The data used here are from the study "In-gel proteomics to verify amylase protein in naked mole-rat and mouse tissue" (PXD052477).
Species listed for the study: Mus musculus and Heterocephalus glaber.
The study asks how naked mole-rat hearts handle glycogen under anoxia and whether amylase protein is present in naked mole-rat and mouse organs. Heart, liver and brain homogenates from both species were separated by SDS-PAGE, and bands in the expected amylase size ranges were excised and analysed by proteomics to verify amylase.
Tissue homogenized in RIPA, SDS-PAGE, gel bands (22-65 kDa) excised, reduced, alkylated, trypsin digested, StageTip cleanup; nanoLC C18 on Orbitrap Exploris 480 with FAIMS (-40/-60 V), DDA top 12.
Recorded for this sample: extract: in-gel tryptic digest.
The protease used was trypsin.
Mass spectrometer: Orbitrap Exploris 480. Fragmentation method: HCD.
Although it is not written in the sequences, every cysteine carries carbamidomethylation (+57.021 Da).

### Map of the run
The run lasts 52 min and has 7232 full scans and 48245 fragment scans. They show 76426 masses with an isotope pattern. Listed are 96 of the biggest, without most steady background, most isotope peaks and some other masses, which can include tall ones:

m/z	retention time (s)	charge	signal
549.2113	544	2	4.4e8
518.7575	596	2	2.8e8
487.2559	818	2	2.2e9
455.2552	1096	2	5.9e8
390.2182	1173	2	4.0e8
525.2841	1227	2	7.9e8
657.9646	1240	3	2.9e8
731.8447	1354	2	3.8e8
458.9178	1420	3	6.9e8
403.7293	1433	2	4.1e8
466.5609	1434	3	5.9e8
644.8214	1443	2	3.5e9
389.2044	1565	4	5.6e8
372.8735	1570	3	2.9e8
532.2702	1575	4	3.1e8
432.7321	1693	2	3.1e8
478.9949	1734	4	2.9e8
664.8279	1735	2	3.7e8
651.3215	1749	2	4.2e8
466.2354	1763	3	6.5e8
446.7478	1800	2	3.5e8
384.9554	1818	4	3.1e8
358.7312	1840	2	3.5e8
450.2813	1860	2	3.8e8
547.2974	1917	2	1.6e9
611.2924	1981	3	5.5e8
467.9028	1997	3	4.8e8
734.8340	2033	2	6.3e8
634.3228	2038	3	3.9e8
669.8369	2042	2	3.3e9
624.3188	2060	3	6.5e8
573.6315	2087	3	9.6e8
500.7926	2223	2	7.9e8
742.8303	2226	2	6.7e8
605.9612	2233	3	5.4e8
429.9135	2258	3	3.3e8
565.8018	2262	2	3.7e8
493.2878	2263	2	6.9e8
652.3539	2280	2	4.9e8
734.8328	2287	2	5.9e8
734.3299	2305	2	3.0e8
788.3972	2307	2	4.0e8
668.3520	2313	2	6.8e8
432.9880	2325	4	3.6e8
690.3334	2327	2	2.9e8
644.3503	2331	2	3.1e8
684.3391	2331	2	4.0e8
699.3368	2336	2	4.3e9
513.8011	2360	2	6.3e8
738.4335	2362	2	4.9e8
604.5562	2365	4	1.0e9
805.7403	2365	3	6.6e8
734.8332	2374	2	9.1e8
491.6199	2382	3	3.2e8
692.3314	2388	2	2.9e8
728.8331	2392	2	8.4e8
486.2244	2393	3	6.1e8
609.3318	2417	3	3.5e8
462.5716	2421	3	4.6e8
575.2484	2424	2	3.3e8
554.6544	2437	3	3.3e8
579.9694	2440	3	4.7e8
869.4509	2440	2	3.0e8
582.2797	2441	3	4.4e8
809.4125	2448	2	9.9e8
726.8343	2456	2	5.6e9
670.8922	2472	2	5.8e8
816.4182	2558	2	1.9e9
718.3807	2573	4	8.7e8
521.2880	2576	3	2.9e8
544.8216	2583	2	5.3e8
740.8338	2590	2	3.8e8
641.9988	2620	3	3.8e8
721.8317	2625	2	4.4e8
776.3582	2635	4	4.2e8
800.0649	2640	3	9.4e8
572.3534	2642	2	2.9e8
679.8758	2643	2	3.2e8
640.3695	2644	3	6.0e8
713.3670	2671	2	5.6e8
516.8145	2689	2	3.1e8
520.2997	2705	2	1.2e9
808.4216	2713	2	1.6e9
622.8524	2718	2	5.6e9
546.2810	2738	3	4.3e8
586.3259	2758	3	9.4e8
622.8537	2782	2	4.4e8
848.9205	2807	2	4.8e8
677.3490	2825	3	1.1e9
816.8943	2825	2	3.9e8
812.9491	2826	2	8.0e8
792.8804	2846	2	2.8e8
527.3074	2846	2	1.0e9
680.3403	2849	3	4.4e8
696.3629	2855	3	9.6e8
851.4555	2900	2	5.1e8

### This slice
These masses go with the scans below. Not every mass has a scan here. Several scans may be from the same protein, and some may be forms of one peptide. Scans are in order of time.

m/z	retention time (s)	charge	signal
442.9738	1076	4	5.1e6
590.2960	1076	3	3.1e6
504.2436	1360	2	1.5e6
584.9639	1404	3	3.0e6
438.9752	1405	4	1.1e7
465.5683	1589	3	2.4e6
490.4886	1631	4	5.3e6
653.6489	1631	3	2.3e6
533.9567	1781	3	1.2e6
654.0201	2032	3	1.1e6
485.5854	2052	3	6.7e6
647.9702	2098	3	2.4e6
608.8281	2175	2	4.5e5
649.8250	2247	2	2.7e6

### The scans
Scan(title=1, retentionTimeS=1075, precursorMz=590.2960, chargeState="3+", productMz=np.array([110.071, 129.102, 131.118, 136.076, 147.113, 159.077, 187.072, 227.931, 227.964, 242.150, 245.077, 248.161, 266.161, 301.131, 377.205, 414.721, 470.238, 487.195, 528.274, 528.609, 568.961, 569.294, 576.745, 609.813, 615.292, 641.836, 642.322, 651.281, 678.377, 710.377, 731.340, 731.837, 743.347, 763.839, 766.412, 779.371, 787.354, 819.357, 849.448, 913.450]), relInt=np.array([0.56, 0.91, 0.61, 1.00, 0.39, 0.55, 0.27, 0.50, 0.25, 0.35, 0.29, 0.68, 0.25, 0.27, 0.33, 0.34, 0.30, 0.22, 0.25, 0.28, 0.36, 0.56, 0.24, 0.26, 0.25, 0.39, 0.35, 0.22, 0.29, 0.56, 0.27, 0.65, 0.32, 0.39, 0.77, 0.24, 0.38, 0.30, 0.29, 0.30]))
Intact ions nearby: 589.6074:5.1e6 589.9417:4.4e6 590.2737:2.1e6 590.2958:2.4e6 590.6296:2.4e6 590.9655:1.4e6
Proposed peptide: DAYHKQIM[Oxidation]GGFKETK
ID confidence: almost certain
Other contenders: none in contention
Annotation: [(136.076, "Y immonium"), (129.102, "y1-H2O"), (766.412, "y7"), (248.161, "y2"), (110.071, "H immonium"), (710.377, "y12++"), (569.294, "parent-CH4SO+++ isotope"), (159.077, "a2"), (147.113, "y1"), (568.961, "parent-CH4SO+++"), (242.150, "internal QI"), (377.205, "y3"), (743.347, "b6"), (913.450, "y8"), (678.377, "y12-CH4SO++"), (849.448, "y8-CH4SO"), (528.609, "y13+++ isotope"), (301.131, "internal YH"), (187.072, "b2"), (528.274, "y13+++"), (615.292, "b5"), (266.161, "internal HK"), (487.195, "b4")]

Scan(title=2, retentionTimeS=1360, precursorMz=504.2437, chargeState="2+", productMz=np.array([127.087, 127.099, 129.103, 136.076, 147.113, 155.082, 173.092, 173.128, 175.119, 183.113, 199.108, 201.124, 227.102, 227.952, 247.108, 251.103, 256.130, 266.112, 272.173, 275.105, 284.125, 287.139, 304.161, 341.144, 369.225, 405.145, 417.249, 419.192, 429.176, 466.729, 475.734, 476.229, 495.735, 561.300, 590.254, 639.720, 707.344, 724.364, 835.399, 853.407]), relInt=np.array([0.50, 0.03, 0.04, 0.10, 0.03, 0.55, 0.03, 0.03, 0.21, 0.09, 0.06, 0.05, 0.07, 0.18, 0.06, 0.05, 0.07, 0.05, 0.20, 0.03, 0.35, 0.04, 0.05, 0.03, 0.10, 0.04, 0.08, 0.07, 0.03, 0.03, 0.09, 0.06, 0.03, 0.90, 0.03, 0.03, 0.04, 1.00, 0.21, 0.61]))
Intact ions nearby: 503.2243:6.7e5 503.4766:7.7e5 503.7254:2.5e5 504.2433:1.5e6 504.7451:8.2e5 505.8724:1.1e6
Proposed peptide: GPQ[Deamidated]YGSLER
ID confidence: almost certain
Other contenders: none in contention
Annotation: [(724.364, "y6"), (561.300, "y5"), (853.407, "y7"), (155.082, "b2"), (127.087, "a2"), (284.125, "b3"), (835.399, "y7-H2O"), (175.119, "y1"), (136.076, "Y immonium"), (475.734, "y8++"), (183.113, "internal SL-H2O"), (417.249, "y3"), (227.102, "internal PQ[Deamidated]"), (256.130, "a3"), (199.108, "internal PQ[Deamidated]-CO"), (266.112, "b3-H2O"), (201.124, "internal SL"), (304.161, "y2"), (287.139, "y2-NH3"), (707.344, "y6-NH3"), (495.735, "parent-NH3++"), (466.729, "y8-H2O++"), (173.128, "internal SL-CO"), (429.176, "b4-H2O")]

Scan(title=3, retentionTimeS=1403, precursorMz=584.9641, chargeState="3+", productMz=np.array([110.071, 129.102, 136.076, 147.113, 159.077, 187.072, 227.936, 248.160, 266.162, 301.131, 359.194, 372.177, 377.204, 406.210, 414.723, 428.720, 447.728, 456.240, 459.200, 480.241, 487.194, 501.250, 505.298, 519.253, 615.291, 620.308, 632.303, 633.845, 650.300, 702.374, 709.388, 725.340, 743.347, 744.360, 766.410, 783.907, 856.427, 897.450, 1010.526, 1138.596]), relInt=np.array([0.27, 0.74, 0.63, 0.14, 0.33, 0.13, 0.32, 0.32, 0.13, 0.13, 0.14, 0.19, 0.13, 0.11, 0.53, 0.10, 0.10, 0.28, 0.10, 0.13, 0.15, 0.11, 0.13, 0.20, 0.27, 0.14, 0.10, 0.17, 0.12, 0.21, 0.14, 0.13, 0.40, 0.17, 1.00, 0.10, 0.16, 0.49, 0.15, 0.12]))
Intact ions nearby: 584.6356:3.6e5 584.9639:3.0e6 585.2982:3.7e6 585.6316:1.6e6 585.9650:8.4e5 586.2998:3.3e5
Compared with scan 1, the neutral mass is about 16.00 Da lighter. Recurring here: that scan's b2, b4, b5, b6, y1, y2, y3 and y7. Moved by the same mass, divided by the ion's charge: scan 1's y8 to 897.450, y12++ to 702.374.
Proposed peptide: DAYHKQIMGGFKETK
ID confidence: almost certain
Other contenders: none in contention
Annotation: [(766.410, "y7"), (129.102, "y1-H2O"), (136.076, "Y immonium"), (897.450, "y8"), (743.347, "b6"), (159.077, "a2"), (248.160, "y2"), (615.291, "b5"), (110.071, "H immonium"), (702.374, "y12++"), (372.177, "b6++"), (633.845, "y11++"), (744.360, "b13-H2O++"), (856.427, "b7"), (487.194, "b4"), (1010.526, "y9"), (359.194, "y3-H2O"), (147.113, "y1"), (709.388, "y6"), (266.162, "internal HK"), (187.072, "b2"), (725.340, "b6-H2O"), (505.298, "y4"), (377.204, "y3"), (301.131, "internal YH"), (1138.596, "y10"), (783.907, "y13++"), (428.720, "b7++"), (459.200, "a4")]

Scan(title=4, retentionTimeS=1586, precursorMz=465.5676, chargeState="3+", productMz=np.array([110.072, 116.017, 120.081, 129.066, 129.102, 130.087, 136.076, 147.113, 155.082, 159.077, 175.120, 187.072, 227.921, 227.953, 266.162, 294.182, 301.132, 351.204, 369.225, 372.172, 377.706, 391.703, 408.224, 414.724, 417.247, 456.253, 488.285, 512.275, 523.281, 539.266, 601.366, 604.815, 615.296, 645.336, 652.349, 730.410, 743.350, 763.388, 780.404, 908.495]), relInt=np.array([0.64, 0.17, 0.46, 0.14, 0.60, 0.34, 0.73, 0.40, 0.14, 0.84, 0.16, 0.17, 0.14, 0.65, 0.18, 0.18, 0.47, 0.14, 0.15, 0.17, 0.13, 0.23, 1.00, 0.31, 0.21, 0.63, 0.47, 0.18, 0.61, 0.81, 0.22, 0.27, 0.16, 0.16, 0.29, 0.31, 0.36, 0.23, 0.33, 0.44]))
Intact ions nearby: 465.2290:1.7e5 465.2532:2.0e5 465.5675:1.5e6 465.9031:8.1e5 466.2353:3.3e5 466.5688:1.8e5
Relative to scan 3, this peptide measures about 358.19 Da lighter. Shared peaks include scan 3's b2, b5, b6, b6++ and y1. Shifted by that mass: scan 3's y6 to 351.204 (y3 here), y7 to 408.224 (y4 here), y8 to 539.266 (y5 here), y9 to 652.349 (y6 here), y10 to 780.404 (y7 here).
Proposed peptide: DAYHKQIMGGFK
ID confidence: almost certain
Other contenders: none in contention
Annotation: [(408.224, "y4"), (159.077, "a2"), (539.266, "y5"), (136.076, "Y immonium"), (110.072, "H immonium"), (523.281, "y9++"), (129.102, "y1-H2O"), (301.132, "internal YH"), (120.081, "F immonium"), (908.495, "y8"), (147.113, "y1"), (743.350, "b6"), (130.087, "y1-NH3"), (780.404, "y7"), (652.349, "y6"), (604.815, "y10++"), (763.388, "y7-NH3"), (266.162, "internal HK"), (294.182, "y2"), (187.072, "b2"), (372.172, "b6++"), (615.296, "b5"), (351.204, "y3")]

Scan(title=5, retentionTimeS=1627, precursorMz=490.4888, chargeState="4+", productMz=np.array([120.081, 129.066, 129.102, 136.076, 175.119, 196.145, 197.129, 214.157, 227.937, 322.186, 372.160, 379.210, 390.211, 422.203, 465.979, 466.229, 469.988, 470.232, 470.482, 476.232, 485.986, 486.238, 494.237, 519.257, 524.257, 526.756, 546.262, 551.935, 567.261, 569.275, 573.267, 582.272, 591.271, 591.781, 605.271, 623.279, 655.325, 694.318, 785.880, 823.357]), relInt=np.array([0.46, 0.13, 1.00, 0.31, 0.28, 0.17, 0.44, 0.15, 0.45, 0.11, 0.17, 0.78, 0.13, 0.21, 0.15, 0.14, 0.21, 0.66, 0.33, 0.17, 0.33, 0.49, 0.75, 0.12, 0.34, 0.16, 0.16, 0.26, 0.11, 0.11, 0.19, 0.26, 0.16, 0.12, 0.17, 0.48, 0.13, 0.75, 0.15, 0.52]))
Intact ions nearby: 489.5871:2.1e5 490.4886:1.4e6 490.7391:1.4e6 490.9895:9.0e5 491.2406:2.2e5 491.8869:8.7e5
Proposed peptide: QIM[Oxidation]GGFKETKEAEDGFR
ID confidence: almost certain
Other contenders: none in contention
Annotation: [(379.210, "y3"), (694.318, "y6"), (494.237, "y4"), (823.357, "y7"), (486.238, "y12+++"), (623.279, "y5"), (120.081, "F immonium"), (524.257, "y14+++"), (485.986, "parent-H2O++++"), (175.119, "y1"), (582.272, "y10-H2O++"), (573.267, "y15+++"), (372.160, "b3-NH3"), (476.232, "y8++"), (605.271, "y5-H2O"), (591.271, "y10++"), (526.756, "y9++"), (214.157, "a2"), (785.880, "y14++"), (390.211, "internal GGFK"), (655.325, "y11++"), (322.186, "y2")]

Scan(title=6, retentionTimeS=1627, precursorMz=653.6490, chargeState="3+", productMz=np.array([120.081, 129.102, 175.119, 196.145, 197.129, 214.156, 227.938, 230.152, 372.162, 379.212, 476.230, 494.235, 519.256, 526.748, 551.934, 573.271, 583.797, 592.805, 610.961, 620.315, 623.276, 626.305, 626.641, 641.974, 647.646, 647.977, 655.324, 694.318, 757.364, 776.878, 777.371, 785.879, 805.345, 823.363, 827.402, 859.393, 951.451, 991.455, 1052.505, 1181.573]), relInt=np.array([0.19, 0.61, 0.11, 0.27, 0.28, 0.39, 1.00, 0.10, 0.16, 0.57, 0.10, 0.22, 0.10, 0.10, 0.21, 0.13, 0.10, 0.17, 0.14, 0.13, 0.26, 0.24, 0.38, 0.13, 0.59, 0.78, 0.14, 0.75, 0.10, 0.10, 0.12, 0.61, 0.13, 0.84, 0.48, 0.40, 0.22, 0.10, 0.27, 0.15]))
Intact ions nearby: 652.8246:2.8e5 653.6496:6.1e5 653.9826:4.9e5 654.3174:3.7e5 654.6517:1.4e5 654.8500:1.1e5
The same neutral mass as scan 5, at another charge and at about the same time. Shared peaks include that scan's y4, y5, y6, y7, y8++, y9++, y11++ and y14++.
Proposed peptide: QIM[Oxidation]GGFKETKEAEDGFR
ID confidence: almost certain
Other contenders: none in contention
Annotation: [(823.363, "y7"), (647.977, "parent-NH3+++"), (694.318, "y6"), (785.879, "y14++"), (647.646, "parent-H2O+++"), (379.212, "y3"), (827.402, "y15-CH4SO++"), (859.393, "y15++"), (214.156, "a2"), (1052.505, "y9"), (623.276, "y5"), (951.451, "y8"), (494.235, "y4"), (120.081, "F immonium"), (372.162, "b3-NH3"), (655.324, "y11++"), (610.961, "y16+++"), (805.345, "y7-H2O"), (777.371, "y14-NH3++"), (175.119, "y1"), (991.455, "b9-NH3"), (526.748, "y9++"), (757.364, "y13++"), (230.152, "internal TK"), (776.878, "y14-H2O++"), (476.230, "y8++")]

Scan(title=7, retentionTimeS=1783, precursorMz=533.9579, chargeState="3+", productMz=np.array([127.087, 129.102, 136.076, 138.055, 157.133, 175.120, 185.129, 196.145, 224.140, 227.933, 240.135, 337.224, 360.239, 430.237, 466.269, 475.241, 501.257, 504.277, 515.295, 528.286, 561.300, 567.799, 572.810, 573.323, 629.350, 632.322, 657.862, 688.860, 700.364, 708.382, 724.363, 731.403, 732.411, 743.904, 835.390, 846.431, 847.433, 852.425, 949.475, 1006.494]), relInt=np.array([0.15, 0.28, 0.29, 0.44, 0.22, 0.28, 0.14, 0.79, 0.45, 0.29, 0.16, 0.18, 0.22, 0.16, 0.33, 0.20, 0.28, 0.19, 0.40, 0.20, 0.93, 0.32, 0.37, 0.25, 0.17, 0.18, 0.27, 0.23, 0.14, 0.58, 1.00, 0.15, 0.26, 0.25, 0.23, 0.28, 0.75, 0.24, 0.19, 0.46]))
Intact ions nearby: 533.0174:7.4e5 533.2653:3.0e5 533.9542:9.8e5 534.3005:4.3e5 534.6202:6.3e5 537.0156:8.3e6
Proposed peptide: unassigned

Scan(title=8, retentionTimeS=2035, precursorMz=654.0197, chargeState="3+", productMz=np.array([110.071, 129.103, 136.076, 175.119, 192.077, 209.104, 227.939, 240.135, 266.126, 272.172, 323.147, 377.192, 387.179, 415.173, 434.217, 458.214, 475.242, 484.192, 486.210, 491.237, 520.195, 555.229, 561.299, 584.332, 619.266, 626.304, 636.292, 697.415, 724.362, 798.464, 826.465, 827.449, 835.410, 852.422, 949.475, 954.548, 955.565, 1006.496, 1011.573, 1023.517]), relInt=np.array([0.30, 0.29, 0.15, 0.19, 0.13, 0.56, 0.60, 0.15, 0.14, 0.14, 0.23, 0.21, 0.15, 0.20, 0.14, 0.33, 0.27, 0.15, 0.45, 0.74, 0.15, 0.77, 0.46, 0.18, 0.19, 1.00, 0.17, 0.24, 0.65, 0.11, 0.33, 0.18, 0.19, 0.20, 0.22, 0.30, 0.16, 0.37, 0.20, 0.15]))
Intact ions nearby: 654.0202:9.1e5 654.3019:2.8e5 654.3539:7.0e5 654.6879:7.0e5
Relative to scan 2, the neutral mass is about 952.56 Da heavier. Recurring here: scan 2's y1, y5 and y6.
Proposed peptide: WRQLIEKGPQYGSLER
ID confidence: almost certain
Other contenders: none in contention
Annotation: [(724.362, "y6"), (561.299, "y5"), (1006.496, "y9"), (826.465, "b6"), (954.548, "b7"), (475.242, "y8++"), (697.415, "b5"), (949.475, "y8"), (852.422, "y7"), (1011.573, "b8"), (175.119, "y1"), (584.332, "b4"), (136.076, "Y immonium"), (798.464, "a6")]

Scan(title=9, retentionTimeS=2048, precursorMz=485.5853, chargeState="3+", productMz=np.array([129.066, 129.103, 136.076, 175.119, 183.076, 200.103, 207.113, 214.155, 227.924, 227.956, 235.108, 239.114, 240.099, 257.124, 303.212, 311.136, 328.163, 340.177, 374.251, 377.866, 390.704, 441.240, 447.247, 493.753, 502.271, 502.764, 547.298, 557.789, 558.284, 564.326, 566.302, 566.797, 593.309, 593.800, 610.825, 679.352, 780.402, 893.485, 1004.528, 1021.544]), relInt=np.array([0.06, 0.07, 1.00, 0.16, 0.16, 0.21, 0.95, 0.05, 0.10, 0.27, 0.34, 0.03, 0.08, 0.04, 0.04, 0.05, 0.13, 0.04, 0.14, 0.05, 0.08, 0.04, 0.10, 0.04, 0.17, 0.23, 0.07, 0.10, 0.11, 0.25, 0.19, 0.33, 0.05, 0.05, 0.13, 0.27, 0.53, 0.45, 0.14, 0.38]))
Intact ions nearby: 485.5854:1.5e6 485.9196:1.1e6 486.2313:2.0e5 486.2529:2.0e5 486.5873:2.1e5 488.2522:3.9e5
Proposed peptide: AYAQQLTDW[Trp->Kynurenin]AKR
ID confidence: highly likely
Other contenders: none in contention
Annotation: [(136.076, "Y immonium"), (207.113, "a2"), (780.402, "y6"), (893.485, "y7"), (1021.544, "y8"), (235.108, "b2"), (566.797, "y9-NH3++"), (679.352, "y5"), (564.326, "y4"), (502.764, "y8-NH3++"), (200.103, "internal AQ"), (566.302, "y9-H2O++"), (502.271, "y8-H2O++"), (175.119, "y1"), (374.251, "y3"), (328.163, "internal AQQ"), (610.825, "y10++"), (447.247, "y7++"), (390.704, "y6++"), (547.298, "y4-NH3"), (303.212, "y2"), (257.124, "internal QQ"), (340.177, "y5++")]

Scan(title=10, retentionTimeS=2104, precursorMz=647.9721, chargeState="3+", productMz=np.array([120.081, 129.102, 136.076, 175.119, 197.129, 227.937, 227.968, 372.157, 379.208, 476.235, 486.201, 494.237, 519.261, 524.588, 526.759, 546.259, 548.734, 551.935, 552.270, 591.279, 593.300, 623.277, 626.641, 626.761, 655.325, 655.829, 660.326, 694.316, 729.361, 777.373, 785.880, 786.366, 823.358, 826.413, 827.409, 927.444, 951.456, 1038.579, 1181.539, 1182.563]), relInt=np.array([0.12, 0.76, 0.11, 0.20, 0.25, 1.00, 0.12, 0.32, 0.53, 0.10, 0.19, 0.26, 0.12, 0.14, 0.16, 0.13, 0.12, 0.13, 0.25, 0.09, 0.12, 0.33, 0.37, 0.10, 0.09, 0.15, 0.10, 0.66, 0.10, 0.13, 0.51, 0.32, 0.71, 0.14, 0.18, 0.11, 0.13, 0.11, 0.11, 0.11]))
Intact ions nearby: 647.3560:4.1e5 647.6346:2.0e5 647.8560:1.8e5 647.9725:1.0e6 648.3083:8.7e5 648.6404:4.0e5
Relative to scan 6, the neutral mass is about 17.03 Da lighter. The peaks in common include that scan's y5, y6, y7, y8, y8++, y9++, y11++ and y14++.
Proposed peptide: [Gln->pyro-Glu]-QIM[Oxidation]GGFKETKEAEDGFR
ID confidence: almost certain
Other contenders: none in contention
Annotation: [(823.358, "y7"), (694.316, "y6"), (379.208, "y3"), (785.880, "y14++"), (626.641, "parent-CH4SO+++"), (623.277, "y5"), (372.157, "b3"), (494.237, "y4"), (197.129, "a2"), (175.119, "y1"), (486.201, "b5"), (526.759, "y9++"), (826.413, "b8-CH4SO"), (777.373, "y14-NH3++"), (951.456, "y8"), (120.081, "F immonium"), (1181.539, "y10"), (660.326, "b12++"), (476.235, "y8++"), (591.279, "y10++"), (655.325, "y11++")]

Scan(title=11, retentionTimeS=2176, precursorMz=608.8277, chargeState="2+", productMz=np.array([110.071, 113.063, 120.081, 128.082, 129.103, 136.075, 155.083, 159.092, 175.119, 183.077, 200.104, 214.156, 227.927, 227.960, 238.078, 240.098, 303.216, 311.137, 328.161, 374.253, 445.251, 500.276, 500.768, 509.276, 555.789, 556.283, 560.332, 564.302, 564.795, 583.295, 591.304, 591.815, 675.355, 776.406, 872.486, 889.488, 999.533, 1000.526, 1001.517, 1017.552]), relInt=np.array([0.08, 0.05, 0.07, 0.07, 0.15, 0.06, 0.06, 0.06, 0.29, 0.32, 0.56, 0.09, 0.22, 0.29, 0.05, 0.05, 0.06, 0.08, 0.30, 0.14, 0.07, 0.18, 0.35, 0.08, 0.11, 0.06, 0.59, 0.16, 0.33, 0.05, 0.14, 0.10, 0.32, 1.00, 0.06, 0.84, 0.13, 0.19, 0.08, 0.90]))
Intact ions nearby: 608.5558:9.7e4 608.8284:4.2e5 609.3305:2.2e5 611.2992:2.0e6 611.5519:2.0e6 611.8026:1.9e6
Compared with scan 9, the neutral mass is about 238.09 Da lighter. Recurring here: that scan's y1, y2 and y3.
Proposed peptide: AQQLTDWAKR
ID confidence: almost certain
Other contenders: none in contention
Annotation: [(776.406, "y6"), (1017.552, "y8"), (889.488, "y7"), (560.332, "y4"), (200.104, "b2"), (500.768, "y8-NH3++"), (564.795, "y9-NH3++"), (675.355, "y5"), (183.077, "b2-NH3"), (328.161, "b3"), (175.119, "y1"), (1000.526, "y8-NH3"), (500.276, "y8-H2O++"), (564.302, "y9-H2O++"), (374.253, "y3"), (999.533, "y8-H2O"), (509.276, "y8++"), (311.137, "b3-NH3"), (445.251, "y7++"), (303.216, "y2"), (159.092, "W immonium")]

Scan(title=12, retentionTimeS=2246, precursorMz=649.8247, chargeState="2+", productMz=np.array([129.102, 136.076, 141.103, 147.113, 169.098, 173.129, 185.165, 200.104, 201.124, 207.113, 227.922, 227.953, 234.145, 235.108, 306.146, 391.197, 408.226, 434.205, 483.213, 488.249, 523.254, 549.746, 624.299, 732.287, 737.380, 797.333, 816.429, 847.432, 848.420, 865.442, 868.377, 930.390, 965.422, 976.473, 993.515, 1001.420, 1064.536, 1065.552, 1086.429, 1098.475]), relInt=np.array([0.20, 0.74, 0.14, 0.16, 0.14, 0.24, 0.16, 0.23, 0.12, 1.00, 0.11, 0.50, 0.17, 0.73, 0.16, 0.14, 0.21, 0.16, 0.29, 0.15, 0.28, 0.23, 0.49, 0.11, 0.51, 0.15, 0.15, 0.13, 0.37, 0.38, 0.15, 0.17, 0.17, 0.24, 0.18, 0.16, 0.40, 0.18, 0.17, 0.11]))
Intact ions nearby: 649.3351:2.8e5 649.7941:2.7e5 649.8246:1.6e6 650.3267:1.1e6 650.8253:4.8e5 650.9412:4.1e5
Compared with scan 9, this peptide measures about 156.10 Da lighter. Recurring here: scan 9's b2. Shifted by that mass: scan 9's y2 to 147.113 (y1 here), y4 to 408.226 (y3 here), y5 to 523.254 (y4 here), y6 to 624.299 (y5 here), y7 to 737.380 (y6 here).
Proposed peptide: AYAQQLTDW[Trp->Kynurenin]AK
ID confidence: highly likely
Other contenders: none in contention
Annotation: [(207.113, "a2"), (136.076, "Y immonium"), (235.108, "b2"), (737.380, "y6"), (624.299, "y5"), (1064.536, "y9"), (865.442, "y7"), (848.420, "y7-NH3"), (523.254, "y4"), (976.473, "y8-NH3"), (200.104, "internal AQ"), (408.226, "y3"), (129.102, "y1-H2O"), (993.515, "y8"), (434.205, "b4"), (306.146, "b3"), (147.113, "y1"), (488.249, "y8-H2O++"), (391.197, "y3-NH3"), (847.432, "y7-H2O"), (201.124, "y2-NH3")]

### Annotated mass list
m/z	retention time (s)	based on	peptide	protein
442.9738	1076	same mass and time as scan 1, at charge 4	DAYHKQIM[Oxidation]GGFKETK	Pacsin1
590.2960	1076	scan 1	DAYHKQIM[Oxidation]GGFKETK	Pacsin1
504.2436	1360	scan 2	GPQ[Deamidated]YGSLER	Pacsin1
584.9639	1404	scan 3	DAYHKQIMGGFKETK	Pacsin1
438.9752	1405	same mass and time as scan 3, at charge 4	DAYHKQIMGGFKETK	Pacsin1
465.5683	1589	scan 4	DAYHKQIMGGFK	Pacsin1
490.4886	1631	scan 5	QIM[Oxidation]GGFKETKEAEDGFR	Pacsin1
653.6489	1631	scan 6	QIM[Oxidation]GGFKETKEAEDGFR	Pacsin1
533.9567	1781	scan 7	unknown	-
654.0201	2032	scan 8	WRQLIEKGPQYGSLER	Pacsin1
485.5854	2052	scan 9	AYAQQLTDW[Trp->Kynurenin]AKR	Pacsin1
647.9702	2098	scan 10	[Gln->pyro-Glu]-QIM[Oxidation]GGFKETKEAEDGFR	Pacsin1
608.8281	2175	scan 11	AQQLTDWAKR	Pacsin1
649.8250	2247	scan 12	AYAQQLTDW[Trp->Kynurenin]AK	Pacsin1

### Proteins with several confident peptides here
- Scans 1, 2, 3, 4, 5, 6, 8, 9, 10, 11 and 12: 8 peptides of Protein kinase C and casein kinase substrate in neurons protein 1 (Pacsin1, Q61644, Mus musculus). These scans cover residues 52-79 and 116-137 of its 441 residues.